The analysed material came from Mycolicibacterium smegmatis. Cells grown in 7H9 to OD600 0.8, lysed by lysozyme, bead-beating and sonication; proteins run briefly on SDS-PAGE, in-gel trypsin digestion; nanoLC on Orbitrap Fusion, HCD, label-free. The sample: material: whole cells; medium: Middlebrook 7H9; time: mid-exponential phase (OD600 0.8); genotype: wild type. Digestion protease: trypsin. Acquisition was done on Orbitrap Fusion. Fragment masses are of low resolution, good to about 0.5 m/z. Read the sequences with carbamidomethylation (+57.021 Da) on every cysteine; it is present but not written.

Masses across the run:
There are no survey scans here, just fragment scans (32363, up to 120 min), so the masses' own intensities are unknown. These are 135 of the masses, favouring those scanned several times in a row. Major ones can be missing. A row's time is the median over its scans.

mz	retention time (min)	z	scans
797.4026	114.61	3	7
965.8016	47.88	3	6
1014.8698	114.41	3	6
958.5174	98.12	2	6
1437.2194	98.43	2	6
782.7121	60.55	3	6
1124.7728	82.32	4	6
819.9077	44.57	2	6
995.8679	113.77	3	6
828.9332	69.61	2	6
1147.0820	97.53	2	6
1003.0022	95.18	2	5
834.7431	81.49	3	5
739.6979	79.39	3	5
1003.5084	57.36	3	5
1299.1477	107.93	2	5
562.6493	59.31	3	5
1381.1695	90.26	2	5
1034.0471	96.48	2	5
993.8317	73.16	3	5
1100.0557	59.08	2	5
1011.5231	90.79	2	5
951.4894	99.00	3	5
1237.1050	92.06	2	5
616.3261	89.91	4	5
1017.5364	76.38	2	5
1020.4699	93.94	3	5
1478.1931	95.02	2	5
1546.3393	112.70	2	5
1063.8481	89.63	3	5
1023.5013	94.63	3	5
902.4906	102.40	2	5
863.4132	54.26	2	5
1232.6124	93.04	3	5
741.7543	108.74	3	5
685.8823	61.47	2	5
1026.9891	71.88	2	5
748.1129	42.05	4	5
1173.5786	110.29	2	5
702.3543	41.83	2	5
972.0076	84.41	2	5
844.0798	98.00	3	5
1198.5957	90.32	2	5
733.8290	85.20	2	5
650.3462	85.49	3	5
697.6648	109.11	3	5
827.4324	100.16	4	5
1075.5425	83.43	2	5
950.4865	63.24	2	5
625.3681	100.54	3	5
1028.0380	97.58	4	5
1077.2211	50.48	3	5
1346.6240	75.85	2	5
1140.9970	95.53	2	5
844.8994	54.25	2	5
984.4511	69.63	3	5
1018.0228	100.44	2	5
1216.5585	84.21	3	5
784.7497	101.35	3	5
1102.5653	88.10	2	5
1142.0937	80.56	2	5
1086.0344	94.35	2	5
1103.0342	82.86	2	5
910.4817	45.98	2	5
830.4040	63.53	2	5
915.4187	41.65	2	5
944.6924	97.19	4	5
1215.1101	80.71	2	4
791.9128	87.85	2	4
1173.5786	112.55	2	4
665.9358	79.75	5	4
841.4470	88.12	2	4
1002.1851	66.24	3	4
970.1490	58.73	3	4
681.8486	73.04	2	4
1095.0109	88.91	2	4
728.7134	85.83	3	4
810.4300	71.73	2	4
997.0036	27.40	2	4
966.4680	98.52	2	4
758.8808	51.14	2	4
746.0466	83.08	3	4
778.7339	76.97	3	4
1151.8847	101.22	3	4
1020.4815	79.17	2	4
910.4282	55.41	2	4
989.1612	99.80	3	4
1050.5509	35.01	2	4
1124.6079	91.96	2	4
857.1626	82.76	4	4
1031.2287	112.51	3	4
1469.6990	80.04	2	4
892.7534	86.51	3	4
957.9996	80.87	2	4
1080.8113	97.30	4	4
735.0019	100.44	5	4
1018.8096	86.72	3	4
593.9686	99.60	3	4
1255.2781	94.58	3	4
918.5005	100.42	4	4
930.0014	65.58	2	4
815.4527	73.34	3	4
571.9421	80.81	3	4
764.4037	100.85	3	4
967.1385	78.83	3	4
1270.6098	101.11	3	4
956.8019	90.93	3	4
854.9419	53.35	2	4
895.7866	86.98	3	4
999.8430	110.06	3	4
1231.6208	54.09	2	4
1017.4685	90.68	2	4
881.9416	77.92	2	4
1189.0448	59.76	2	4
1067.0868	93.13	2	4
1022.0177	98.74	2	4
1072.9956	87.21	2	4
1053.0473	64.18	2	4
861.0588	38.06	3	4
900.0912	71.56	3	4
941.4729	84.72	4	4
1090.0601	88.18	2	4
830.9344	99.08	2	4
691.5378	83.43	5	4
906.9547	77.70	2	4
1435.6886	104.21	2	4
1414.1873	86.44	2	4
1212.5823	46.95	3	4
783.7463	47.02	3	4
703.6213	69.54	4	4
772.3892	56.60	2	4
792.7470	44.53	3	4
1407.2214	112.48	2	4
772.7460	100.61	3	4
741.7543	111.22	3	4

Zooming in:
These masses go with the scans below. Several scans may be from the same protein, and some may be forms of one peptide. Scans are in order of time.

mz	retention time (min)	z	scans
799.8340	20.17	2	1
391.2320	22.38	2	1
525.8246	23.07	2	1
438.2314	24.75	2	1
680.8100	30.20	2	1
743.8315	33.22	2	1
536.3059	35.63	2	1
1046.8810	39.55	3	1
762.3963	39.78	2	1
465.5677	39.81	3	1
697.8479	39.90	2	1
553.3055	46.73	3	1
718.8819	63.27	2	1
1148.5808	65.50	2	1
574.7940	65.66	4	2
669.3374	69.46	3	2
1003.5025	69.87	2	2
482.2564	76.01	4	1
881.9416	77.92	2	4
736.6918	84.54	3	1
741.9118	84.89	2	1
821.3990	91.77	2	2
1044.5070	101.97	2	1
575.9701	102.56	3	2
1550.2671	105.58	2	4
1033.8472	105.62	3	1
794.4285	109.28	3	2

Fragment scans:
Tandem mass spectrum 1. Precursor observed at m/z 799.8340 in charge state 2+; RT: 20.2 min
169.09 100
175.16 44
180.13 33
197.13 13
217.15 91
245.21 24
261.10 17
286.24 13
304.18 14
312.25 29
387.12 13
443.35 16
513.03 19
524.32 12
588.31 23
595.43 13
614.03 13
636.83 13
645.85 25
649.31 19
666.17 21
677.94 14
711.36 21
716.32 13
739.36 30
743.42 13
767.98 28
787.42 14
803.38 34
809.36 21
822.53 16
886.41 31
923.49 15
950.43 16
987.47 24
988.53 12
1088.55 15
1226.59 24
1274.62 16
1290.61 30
Ion assignments:
ion	m/z
y1+	175.16
a2+	217.15
b2+	245.21
a3+	304.18
y2+	312.25
y4+	588.31
b6+	649.31
y11++	677.94
y5+	716.32
y12++	743.42
y6+	803.38
y7+	950.43
Best match: LMSDTTM[Oxidation]SQEM[Oxidation]HR [very strong]

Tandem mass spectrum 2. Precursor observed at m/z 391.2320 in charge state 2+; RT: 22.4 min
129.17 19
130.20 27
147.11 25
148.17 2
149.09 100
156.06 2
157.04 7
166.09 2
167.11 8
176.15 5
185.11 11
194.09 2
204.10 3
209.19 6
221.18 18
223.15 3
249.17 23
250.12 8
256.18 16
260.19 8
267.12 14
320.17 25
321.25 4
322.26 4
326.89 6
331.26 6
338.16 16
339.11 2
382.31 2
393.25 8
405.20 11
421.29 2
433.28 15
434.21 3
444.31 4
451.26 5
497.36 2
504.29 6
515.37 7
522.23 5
Ion assignments:
ion	m/z
y1-H2O+	129.17
y1-NH3+	130.20
y1+	147.11
b2-H2O+	249.17
y2+	260.19
b2+	267.12
b3-H2O+	320.17
y3+	331.26
b3+	338.16
b4-H2O+	433.28
b4-H2O+ isotope	434.21
y4+	444.31
b4+	451.26
y5-H2O+	497.36
b5-H2O+	504.29
y5+	515.37
b5+	522.23
Best match: EHALAIK [very strong]

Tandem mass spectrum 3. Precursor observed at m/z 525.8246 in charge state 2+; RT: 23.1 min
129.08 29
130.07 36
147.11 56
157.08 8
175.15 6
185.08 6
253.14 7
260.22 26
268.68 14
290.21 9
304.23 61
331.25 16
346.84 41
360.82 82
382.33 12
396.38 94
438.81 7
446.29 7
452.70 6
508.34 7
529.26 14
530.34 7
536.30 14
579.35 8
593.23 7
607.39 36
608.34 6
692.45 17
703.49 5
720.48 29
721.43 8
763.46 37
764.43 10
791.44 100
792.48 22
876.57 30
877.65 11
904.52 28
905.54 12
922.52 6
Against scan 2, the neutral mass is about 269.19 Da heavier. Shared peaks include that scan's y1+, y2+ and y3+. Moved by the same mass: scan 2's b2+ to 536.30 (b4+ here), b3+ to 607.39 (b5+ here), b4+ to 720.48 (b6+ here), b5+ to 791.44 (b7+ here).
Ion assignments:
ion	m/z
y1-H2O+	129.08
y1-NH3+	130.07
y1+	147.11
b2-NH3+	253.14
y2+	260.22
b4++	268.68
b5++	304.23
y3+	331.25
b6++	360.82
b3-NH3+ or y7-H2O++	382.33
b7++	396.38
b8++	452.70
a4+	508.34
b4+	536.30
a5+	579.35
b5+	607.39
b5+ isotope	608.34
a6+	692.45
b6-NH3+	703.49
b6+	720.48
b6+ isotope	721.43
b7+	791.44
b7+ isotope	792.48
b8+	904.52
b8+ isotope	905.54
Best match: IREHALAIK [very strong]

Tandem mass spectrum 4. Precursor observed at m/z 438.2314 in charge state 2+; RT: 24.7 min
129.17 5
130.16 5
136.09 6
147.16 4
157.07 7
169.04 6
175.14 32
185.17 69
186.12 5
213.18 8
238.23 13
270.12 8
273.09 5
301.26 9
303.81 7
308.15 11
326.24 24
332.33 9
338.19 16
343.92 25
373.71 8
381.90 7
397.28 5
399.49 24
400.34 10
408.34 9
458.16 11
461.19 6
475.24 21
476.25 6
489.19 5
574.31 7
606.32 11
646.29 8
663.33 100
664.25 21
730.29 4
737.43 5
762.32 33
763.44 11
Ion assignments:
ion	m/z
Y immonium	136.09
y1-H2O+	157.07
y1+	175.14
a2+	185.17
b2+	213.18
b3+	270.12
y4++	303.81
y5++	332.33
y2+	338.19
y6++	381.90
y3-NH3+	458.16
y3+	475.24
y3+ isotope	476.25
y4+	606.32
y5-NH3+	646.29
y5+	663.33
y5+ isotope	664.25
y6+	762.32
y6+ isotope	763.44
Best match: IVGMHYR [very strong]

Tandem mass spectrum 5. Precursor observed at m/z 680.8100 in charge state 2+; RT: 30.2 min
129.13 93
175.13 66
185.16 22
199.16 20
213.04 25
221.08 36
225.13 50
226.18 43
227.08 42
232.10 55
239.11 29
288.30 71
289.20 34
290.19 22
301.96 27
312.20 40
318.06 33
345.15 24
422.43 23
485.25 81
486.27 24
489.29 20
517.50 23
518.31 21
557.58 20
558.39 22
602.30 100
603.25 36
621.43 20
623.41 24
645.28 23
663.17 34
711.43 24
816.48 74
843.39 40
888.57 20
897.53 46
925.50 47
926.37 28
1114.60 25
Ion assignments:
ion	m/z
y1+	175.13
y2+	232.10
b2+	288.30
Best match: WTEADVPDQSGR [moderate] or SDDVTPTFADHR [very weak]
Different peptides fit this precursor.

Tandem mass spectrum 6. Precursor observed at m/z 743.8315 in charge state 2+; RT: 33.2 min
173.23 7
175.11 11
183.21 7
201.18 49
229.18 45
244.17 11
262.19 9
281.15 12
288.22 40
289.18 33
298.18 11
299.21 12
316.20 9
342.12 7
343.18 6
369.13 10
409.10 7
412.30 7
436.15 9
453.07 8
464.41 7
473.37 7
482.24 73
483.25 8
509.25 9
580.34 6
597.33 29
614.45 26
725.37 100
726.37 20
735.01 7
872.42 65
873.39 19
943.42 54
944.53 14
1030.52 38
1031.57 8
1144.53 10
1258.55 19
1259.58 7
Ion assignments:
ion	m/z
y1+	175.11
a2+	201.18
b2+	229.18
y2-H2O+	244.17
y2+	262.19
b3+	343.18
y4+	482.24
y4+ isotope	483.25
y5-NH3+	580.34
y5+ or b6-H2O+	597.33
y7+	725.37
y7+ isotope	726.37
parent-H2O++	735.01
y8+	872.42
y9+	943.42
y9+ isotope	944.53
y10+	1030.52
y10+ isotope	1031.57
y11+	1144.53
y12+	1258.55
y12+ isotope	1259.58
Best match: VENNSAFGADGYSR [very strong]

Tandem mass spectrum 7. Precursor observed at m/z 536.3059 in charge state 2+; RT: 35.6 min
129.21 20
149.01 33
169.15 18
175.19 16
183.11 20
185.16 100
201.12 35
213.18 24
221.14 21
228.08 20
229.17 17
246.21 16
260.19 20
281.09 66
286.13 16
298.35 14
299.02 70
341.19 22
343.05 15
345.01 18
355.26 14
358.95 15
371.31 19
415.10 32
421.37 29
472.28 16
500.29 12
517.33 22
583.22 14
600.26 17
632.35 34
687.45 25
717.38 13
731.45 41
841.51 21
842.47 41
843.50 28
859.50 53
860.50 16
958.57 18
Ion assignments:
ion	m/z
y1-H2O+	129.21
a2+	185.16
b2+	213.18
y2+	260.19
b3+	341.19
y3-H2O+	371.31
y7-H2O++	421.37
y4-NH3+	500.29
y4+	517.33
y5+	632.35
y6+	731.45
y7-H2O+	841.51
y7-NH3+	842.47
y7-NH3+ isotope	843.50
y7+	859.50
y7+ isotope	860.50
y8+	958.57
Best match: IVQVDQELK [very strong]

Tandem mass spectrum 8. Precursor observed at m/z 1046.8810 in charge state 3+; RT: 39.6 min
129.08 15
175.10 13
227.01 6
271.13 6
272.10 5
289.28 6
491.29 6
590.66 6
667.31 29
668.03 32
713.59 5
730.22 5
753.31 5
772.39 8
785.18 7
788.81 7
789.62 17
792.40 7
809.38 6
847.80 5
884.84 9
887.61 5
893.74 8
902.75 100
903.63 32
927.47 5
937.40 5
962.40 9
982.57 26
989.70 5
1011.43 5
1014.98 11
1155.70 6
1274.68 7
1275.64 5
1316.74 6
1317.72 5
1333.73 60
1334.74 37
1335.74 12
Ion assignments:
ion	m/z
y1+	175.10
y9++	491.29
y8+	884.84
y18-H2O++	887.61
b18++	902.75
Best match: ICDQMTGTPQGSAAQVASLLGAPVILVVDAR [weak]

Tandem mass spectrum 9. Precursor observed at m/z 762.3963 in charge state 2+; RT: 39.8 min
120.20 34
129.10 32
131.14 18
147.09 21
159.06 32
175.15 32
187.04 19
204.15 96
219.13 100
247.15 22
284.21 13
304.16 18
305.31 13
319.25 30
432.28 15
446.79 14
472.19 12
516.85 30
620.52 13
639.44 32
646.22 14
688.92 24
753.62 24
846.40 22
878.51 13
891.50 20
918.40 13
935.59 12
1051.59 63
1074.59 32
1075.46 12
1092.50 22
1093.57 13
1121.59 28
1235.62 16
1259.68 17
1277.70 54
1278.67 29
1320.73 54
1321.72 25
Ion assignments:
ion	m/z
y1-H2O+	129.10
y1+	147.09
y2-NH3+	187.04
y2+	204.15
a2+	219.13
b2+	247.15
b3+	304.16
y3+	319.25
y4+	432.28
b5-H2O+	472.19
y12++	639.44
y13++	688.92
parent-H2O++	753.62
y8+	878.51
b10-H2O+	1074.59
b10-H2O+ isotope	1075.46
b10+	1092.50
b10+ isotope	1093.57
y10+	1121.59
y12-H2O+	1259.68
y12+	1277.70
y12+ isotope	1278.67
b12+	1320.73
b12+ isotope	1321.72
Best match: FVGVSRPGYELDGK [very strong]

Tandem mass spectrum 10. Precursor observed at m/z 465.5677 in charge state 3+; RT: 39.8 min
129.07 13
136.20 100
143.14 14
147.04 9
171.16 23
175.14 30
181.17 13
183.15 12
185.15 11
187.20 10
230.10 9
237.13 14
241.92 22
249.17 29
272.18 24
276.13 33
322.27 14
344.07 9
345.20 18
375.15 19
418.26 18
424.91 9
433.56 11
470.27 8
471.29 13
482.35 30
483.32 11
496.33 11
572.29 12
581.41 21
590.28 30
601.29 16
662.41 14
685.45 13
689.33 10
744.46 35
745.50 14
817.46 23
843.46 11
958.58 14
Ion assignments:
ion	m/z
Y immonium	136.20
y1+	175.14
y4++	241.92
a2+ or y6+++	249.17
y3+	345.20
y4+	482.35
y4+ isotope	483.32
y5+	581.41
y6+	744.46
y6+ isotope	745.50
y7+	843.46
y8+	958.58
Best match: LYCDVYVHAVR [very strong]

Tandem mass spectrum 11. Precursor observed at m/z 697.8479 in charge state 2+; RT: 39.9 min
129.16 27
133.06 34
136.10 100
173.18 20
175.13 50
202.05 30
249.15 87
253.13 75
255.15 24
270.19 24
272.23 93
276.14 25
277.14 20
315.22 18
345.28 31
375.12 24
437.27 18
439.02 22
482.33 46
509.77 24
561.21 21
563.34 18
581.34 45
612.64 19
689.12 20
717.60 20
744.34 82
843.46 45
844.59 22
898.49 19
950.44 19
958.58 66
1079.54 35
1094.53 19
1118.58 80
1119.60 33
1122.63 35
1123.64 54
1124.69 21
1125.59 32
Same neutral mass as scan 10, at another charge and at about the same time. Recurring here: scan 10's y1+, y3+, y4+, y5+, y6+, y7+ and y8+.
Ion assignments:
ion	m/z
Y immonium	136.10
y1+	175.13
a2+	249.15
b2+	277.14
y3+	345.28
b3+	437.27
y4+	482.33
b9++	561.21
y5-H2O+	563.34
y5+	581.34
parent-H2O++	689.12
y6+	744.34
y7+	843.46
y7+ isotope	844.59
y8+	958.58
y9+	1118.58
y9+ isotope	1119.60
Best match: LYCDVYVHAVR [very strong]

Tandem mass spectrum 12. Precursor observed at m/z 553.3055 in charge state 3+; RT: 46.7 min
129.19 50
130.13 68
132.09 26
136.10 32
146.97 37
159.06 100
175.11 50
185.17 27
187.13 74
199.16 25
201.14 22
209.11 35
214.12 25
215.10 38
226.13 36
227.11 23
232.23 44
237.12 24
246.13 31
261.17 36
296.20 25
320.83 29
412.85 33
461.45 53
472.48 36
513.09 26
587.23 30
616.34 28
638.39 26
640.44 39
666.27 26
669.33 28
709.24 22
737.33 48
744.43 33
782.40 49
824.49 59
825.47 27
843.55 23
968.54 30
Ion assignments:
ion	m/z
y1+	175.11
a2+	209.11
b4++	226.13
b2+	237.12
y2+	246.13
y6++	320.83
y8++	412.85
y9++	461.45
y4+	472.48
a7+	638.39
y6+	640.44
b7+	666.27
b8+	737.33
y8+	824.49
y8+ isotope	825.47
Best match: VHVDTGGAPPSPALLAR [very strong]

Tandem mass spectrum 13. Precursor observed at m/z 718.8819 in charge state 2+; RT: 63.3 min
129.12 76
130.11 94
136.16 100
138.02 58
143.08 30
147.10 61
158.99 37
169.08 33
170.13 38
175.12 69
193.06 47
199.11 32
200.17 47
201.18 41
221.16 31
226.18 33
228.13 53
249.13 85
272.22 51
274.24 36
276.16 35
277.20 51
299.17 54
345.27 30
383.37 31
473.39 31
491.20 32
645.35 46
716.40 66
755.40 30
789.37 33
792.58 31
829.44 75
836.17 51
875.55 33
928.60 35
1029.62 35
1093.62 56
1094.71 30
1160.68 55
Ion assignments:
ion	m/z
y1+	175.12
a2+	249.13
y2+	272.22
b2+	277.20
y4+	473.39
y6+	645.35
y7+	716.40
b7+	792.58
y8+	829.44
b8-H2O+	875.55
y9+	928.60
y10+	1029.62
y11+	1160.68
Best match: YLMTVIATASNPR [very strong]

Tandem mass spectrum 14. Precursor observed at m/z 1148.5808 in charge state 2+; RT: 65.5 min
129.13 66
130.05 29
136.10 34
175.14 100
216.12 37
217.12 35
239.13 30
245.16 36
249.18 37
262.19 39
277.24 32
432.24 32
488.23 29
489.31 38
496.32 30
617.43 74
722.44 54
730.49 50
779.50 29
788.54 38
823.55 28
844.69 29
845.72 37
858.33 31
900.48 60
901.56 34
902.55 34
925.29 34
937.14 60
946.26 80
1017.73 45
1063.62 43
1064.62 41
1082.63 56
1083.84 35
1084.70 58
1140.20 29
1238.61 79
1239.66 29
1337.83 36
Ion assignments:
ion	m/z
y1+	175.14
a2+	249.18
b2+	277.24
y4+	496.32
y6+	722.44
y14-H2O++ or b14-NH3++	779.50
y14++	788.54
y7+	823.55
b7+	858.33
y17++	946.26
y9+	1082.63
y11+	1238.61
y11+ isotope	1239.66
y12+	1337.83
Best match: YLEPFAHTVGVMQTPEALHR [very strong]

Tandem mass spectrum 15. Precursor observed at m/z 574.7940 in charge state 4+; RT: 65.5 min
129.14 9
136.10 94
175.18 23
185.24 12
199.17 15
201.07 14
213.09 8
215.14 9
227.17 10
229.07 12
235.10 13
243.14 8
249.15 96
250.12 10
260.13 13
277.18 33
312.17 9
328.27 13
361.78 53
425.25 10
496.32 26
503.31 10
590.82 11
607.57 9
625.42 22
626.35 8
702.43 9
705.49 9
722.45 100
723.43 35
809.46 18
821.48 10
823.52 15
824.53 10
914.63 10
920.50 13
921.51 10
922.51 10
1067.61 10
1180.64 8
Same neutral mass as scan 14, at another charge and at about the same time. Shared peaks include scan 14's b2+, y1+, y4+, y6+ and y7+.
Ion assignments:
ion	m/z
Y immonium	136.10
y1+	175.18
y3++	213.09
b4-H2O++	243.14
a2+	249.15
b2+	277.18
y2+	312.17
y6++	361.78
y3+	425.25
y4+	496.32
b4+	503.31
y5+	625.42
y5+ isotope	626.35
y6-NH3+	705.49
y6+	722.45
y6+ isotope	723.43
y7+	823.52
y7+ isotope	824.53
Best match: YLEPFAHTVGVMQTPEALHR [very strong]

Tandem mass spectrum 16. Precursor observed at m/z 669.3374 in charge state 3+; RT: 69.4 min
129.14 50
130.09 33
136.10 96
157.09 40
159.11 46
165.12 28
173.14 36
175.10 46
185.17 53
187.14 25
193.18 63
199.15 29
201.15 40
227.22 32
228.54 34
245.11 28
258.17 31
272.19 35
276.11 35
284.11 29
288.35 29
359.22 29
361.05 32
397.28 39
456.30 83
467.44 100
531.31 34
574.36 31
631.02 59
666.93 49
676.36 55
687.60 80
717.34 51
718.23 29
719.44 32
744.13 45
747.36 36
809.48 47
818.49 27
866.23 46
Ion assignments:
ion	m/z
Y immonium	136.10
y1-H2O+	157.09
y1+	175.10
y2-NH3+	245.11
b3-NH3+	284.11
y3+	359.22
y4+	456.30
y6+	676.36
y7+	747.36
b8+	818.49
Best match: DKGVVGFDIAGAEAGYPPSR [strong]

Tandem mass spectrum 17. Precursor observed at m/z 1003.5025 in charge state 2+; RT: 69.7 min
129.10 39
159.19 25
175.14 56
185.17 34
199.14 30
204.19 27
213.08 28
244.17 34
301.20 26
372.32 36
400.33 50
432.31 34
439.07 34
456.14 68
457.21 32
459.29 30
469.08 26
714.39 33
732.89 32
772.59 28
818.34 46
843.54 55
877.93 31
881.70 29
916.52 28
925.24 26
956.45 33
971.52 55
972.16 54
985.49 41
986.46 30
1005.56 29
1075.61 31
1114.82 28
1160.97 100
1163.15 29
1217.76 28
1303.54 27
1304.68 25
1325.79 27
Same neutral mass as scan 16, in a different charge state and at about the same time. Shared peaks include that scan's b8+, y1+ and y4+.
Ion assignments:
ion	m/z
y1+	175.14
b2+	244.17
b3+	301.20
b4+	400.33
y4+	456.14
b8+	818.34
b19++	916.52
y11+	1075.61
y13+	1303.54
y13+ isotope	1304.68
Best match: DKGVVGFDIAGAEAGYPPSR [strong]

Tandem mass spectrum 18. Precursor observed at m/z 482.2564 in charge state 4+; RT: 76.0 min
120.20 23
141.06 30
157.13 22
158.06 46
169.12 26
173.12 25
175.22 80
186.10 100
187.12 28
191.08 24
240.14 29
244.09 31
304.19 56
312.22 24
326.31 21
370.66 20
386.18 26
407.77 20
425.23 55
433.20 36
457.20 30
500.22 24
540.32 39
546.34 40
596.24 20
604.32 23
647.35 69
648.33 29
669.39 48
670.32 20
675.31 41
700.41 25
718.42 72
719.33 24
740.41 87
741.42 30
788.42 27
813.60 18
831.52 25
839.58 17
Ion assignments:
ion	m/z
F immonium	120.20
y1-NH3+	158.06
y1+	175.22
a2+	191.08
y2+	312.22
y6++	370.66
y3+	425.23
b4+	457.20
y4+	540.32
b5+	604.32
y5+	669.39
y5+ isotope	670.32
b6+	675.31
y6+	740.41
y6+ isotope	741.42
b7+	788.42
y7+	839.58
Best match: AFTHFALLANVAEDIHR via the M+1 peak [strong]

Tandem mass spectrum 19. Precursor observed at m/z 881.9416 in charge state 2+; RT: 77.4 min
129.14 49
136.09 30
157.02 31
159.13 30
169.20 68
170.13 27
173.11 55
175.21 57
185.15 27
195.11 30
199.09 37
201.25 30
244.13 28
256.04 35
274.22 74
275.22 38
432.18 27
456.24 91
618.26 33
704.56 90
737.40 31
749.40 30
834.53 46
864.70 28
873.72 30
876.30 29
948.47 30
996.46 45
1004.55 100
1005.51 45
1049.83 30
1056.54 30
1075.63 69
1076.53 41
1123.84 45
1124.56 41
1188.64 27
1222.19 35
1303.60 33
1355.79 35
Compared with scan 17, the neutral mass is about 243.12 Da lighter. Recurring here: scan 17's y1+, y4+, y11+ and y13+. Shifted by that mass: that scan's b4+ to 157.02 (b2+ here).
Ion assignments:
ion	m/z
a2+	129.14
Y immonium	136.09
b2+	157.02
y1+	175.21
y2-H2O+	244.13
b3+	256.04
a5+	432.18
y4+	456.24
y8+	876.30
y10+	1004.55
y10+ isotope	1005.51
y11+	1075.63
y11+ isotope	1076.53
y12+	1188.64
y13+	1303.60
Best match: GVVGFDIAGAEAGYPPSR [very strong]

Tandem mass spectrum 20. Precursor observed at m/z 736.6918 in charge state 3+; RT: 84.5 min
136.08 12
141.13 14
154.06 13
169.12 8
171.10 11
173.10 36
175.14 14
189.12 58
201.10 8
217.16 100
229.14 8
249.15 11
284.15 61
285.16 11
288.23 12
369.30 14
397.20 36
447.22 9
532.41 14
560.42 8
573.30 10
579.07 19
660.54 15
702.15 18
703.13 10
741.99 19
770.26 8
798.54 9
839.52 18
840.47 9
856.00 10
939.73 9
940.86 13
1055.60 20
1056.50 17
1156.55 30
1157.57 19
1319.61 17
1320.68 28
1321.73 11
Ion assignments:
ion	m/z
Y immonium	136.08
y1+	175.14
a2+	189.12
b2+	217.16
y2+	288.23
y3-H2O+	369.30
y4+	573.30
y9++	579.07
y10++	660.54
y11++	741.99
y12++	798.54
y6+	839.52
y6+ isotope	840.47
y13++	856.00
y8+	1055.60
y8+ isotope	1056.50
y9+	1156.55
y9+ isotope	1157.57
y10+	1319.61
Best match: SEIPADLYYTSEHEWVLR [very strong]

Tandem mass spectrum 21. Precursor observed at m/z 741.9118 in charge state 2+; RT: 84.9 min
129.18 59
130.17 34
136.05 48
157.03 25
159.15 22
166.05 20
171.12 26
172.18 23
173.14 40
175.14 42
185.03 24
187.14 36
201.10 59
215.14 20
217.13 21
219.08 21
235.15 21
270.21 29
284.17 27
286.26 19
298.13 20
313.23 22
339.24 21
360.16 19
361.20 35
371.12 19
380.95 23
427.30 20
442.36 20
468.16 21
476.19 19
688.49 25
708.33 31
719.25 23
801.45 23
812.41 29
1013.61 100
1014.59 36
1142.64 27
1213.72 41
Ion assignments:
ion	m/z
b2+	171.12
y1+	175.14
b3+	270.21
a4+	313.23
y3+	361.20
a5+	442.36
y4+	476.19
y6+	688.49
y7+	801.45
y9+	1013.61
y9+ isotope	1014.59
y10+	1142.64
y11+	1213.72
Best match: LGVAEPDLLVDVSR [very strong]

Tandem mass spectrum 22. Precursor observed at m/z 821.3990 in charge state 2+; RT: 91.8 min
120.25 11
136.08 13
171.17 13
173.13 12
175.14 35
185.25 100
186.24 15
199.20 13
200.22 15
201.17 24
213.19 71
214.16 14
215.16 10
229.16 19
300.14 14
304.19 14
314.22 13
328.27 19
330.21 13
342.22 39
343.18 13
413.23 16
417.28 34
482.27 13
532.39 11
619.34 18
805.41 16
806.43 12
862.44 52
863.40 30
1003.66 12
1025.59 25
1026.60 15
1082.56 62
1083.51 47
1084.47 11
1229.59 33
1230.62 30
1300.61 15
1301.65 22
Ion assignments:
ion	m/z
F immonium	120.25
Y immonium	136.08
y1+	175.14
a2+	185.25
b2+	213.19
y2+	304.19
a3+	314.22
b3+	342.22
b4+	413.23
y3+	417.28
y4+	532.39
y5+	619.34
y6+	805.41
y7+	862.44
y7+ isotope	863.40
y8+	1025.59
y8+ isotope	1026.60
y9+	1082.56
y9+ isotope	1083.51
y10+	1229.59
y10+ isotope	1230.62
y11+	1300.61
Best match: LVEAFGYGWSDLER [very strong]

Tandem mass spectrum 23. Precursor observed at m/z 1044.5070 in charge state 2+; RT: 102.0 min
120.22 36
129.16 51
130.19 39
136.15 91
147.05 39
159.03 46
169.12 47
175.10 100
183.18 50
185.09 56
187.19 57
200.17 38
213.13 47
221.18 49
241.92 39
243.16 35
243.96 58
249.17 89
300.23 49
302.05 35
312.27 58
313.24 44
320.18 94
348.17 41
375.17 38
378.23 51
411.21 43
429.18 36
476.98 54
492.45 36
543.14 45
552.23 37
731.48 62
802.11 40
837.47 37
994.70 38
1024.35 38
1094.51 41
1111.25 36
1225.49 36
Ion assignments:
ion	m/z
F immonium	120.22
Y immonium	136.15
y1+	175.10
a2+	221.18
b2+	249.17
b3+	320.18
y7+	731.48
y10+	1094.51
y11+	1225.49
Best match: TFAVSGDGGAMYSIAELATAR [strong]

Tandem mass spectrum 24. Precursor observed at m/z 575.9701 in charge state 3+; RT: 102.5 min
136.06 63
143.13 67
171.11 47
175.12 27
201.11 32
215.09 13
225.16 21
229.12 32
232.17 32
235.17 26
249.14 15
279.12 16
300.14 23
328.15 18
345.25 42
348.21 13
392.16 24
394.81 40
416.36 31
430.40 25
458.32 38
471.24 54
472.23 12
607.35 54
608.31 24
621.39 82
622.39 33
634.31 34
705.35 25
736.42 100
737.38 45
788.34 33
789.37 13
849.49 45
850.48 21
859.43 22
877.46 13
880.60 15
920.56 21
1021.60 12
Ion assignments:
ion	m/z
Y immonium	136.06
y1+	175.12
y2-NH3+	215.09
b2+	225.16
y2+	232.17
y3-NH3+	328.15
y3+	345.25
b7-H2O++	394.81
b8-H2O++	430.40
y4+	458.32
b4+	471.24
b4+ isotope	472.23
y5+	621.39
y5+ isotope	622.39
b5+	634.31
b6+	705.35
y6+	736.42
y6+ isotope	737.38
y7+	849.49
y7+ isotope	850.48
b8-H2O+	859.43
b8+	877.46
y8+	920.56
y9+	1021.60
Best match: HSVFYATALDYLLGR [very strong]

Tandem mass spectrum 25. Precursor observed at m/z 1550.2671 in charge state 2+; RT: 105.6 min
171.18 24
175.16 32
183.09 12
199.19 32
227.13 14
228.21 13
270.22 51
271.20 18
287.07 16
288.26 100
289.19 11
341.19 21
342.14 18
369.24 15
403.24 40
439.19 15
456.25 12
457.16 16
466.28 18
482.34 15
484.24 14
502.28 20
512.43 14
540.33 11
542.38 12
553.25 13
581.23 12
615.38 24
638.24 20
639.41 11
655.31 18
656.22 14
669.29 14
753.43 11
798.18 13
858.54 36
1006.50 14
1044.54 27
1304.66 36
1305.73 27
Ion assignments:
ion	m/z
a2+	171.18
y1+	175.16
b2+	199.19
b3+	270.22
y2+	288.26
a4+	341.19
b4+	369.24
y3+	403.24
b5-NH3+	466.28
y4-H2O+	484.24
y4+	502.28
b6+	540.33
y5+	615.38
b7-NH3+	638.24
b7-NH3+ isotope	639.41
b7+	655.31
y7+	858.54
y9+	1044.54
y11+	1304.66
y11+ isotope	1305.73
Best match: VVAVNGDLEGSPELVNSDPYGEGWLVDLR [strong]

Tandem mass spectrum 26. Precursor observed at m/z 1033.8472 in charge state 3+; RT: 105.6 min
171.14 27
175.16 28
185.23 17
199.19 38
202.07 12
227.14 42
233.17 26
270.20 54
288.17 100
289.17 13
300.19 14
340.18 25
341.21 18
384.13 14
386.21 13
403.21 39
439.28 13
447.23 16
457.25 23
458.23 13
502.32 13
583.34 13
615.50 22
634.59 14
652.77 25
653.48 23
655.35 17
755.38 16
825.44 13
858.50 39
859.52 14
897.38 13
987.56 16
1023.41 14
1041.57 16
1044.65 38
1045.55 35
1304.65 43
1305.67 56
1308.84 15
Same neutral mass as scan 25, in a different charge state and at about the same time. Recurring here: that scan's y1+, y2+, y3+, y4+, y5+, y7+, y9+ and y11+.
Ion assignments:
ion	m/z
a2+	171.14
y1+	175.16
b4++	185.23
b2+	199.19
y3++	202.07
b3+	270.20
y2+	288.17
y3-NH3+	386.21
y3+	403.21
y4+	502.32
y5+	615.50
y11++	652.77
b7+	655.35
y7+	858.50
y7+ isotope	859.52
b9+	897.38
y8+	987.56
b11+	1041.57
y9+	1044.65
y11+	1304.65
Best match: VVAVNGDLEGSPELVNSDPYGEGWLVDLR [very strong]

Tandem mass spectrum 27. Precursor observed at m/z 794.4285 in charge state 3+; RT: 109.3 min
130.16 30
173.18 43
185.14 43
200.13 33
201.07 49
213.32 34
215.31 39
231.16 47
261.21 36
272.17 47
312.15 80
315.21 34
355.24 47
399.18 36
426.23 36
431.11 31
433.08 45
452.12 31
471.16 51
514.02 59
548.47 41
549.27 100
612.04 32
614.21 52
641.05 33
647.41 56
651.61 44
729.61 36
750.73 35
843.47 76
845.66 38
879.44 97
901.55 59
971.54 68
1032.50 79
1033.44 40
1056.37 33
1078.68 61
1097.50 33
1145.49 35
Ion assignments:
ion	m/z
b2+	185.14
y3+	261.21
y6+	548.47
b13++	614.21
y7+	647.41
y9+	843.47
b10+	879.44
y11+	971.54
b12+	1097.50
Best match: SPGGPAALVEFAEALGAPVVSTVGGK [strong]

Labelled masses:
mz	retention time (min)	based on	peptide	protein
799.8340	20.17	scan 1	LMSDTTM[Oxidation]SQEM[Oxidation]HR	add
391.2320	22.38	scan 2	EHALAIK	UPF0336 protein MSMEG_1340 (A0QS40)
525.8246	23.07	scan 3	IREHALAIK	UPF0336 protein MSMEG_1340 (A0QS40)
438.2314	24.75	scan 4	IVGMHYR	UPF0336 protein MSMEG_1340 (A0QS40)
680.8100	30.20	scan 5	WTEADVPDQSGR (uncertain)	Short chain dehydrogenase (A0QQS8), if the peptide is right
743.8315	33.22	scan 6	VENNSAFGADGYSR	acetolactate synthase (A0R0P5)
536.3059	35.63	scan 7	IVQVDQELK	UPF0336 protein MSMEG_1340 (A0QS40)
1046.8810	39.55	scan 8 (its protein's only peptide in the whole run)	ICDQMTGTPQGSAAQVASLLGAPVILVVDAR (uncertain)	cobB, if the peptide is right (rests on one peptide)
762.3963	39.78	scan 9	FVGVSRPGYELDGK	nadD
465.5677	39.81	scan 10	LYCDVYVHAVR	UPF0336 protein MSMEG_1340 (A0QS40)
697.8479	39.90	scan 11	LYCDVYVHAVR	UPF0336 protein MSMEG_1340 (A0QS40)
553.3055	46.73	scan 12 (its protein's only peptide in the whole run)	VHVDTGGAPPSPALLAR	Long-chain-fatty-acid--CoA ligase FadD13 (I7G6Z7) (rests on one peptide)
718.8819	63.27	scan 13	YLMTVIATASNPR	nadD
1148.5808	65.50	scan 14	YLEPFAHTVGVMQTPEALHR	add
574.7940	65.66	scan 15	YLEPFAHTVGVMQTPEALHR	add
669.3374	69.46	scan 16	DKGVVGFDIAGAEAGYPPSR	add
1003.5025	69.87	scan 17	DKGVVGFDIAGAEAGYPPSR	add
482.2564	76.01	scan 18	AFTHFALLANVAEDIHR via the M+1 peak	ppc
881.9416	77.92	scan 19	GVVGFDIAGAEAGYPPSR	add
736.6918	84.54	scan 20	SEIPADLYYTSEHEWVLR	gcvH
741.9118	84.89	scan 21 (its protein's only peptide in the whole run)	LGVAEPDLLVDVSR	Oxidoreductase, molybdopterin-binding subunit (A0QQA5) (rests on one peptide)
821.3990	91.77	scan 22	LVEAFGYGWSDLER	add
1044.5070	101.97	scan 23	TFAVSGDGGAMYSIAELATAR	acetolactate synthase (A0R0P5)
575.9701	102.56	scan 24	HSVFYATALDYLLGR	Isochorismatase hydrolase (I7FHV7)
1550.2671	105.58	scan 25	VVAVNGDLEGSPELVNSDPYGEGWLVDLR	gcvH
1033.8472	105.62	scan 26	VVAVNGDLEGSPELVNSDPYGEGWLVDLR	gcvH
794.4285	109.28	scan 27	SPGGPAALVEFAEALGAPVVSTVGGK	acetolactate synthase (A0R0P5)

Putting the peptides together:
- Scans 1, 14, 15, 16, 17, 19 and 22: 5 peptides of Adenosine deaminase (add, A0QT14). These scans cover residues 71-90, 175-194 and 307-333 of its 366 residues.
- Scans 2, 3, 4, 7, 10 and 11: 5 peptides of UPF0336 protein MSMEG_1340 (MSMEG_1340, A0QS40). These scans cover residues 7-13, 25-33, 84-92 and 103-113 of its 158 residues.
- Scans 6, 23 and 27: 3 peptides of acetolactate synthase (MSMEG_4460, A0R0P5). These scans cover residues 49-62, 218-243 and 427-447 of its 540 residues.
- Scans 9 and 13: 2 peptides of Probable nicotinate-nucleotide adenylyltransferase (nadD, A0R112). These scans cover residues 51-63 and 122-135 of its 213 residues.
- Scans 20, 25 and 26: 2 peptides of Glycine cleavage system H protein (gcvH, A0QYG3). These scans cover residues 2-19 and 78-106 of its 131 residues.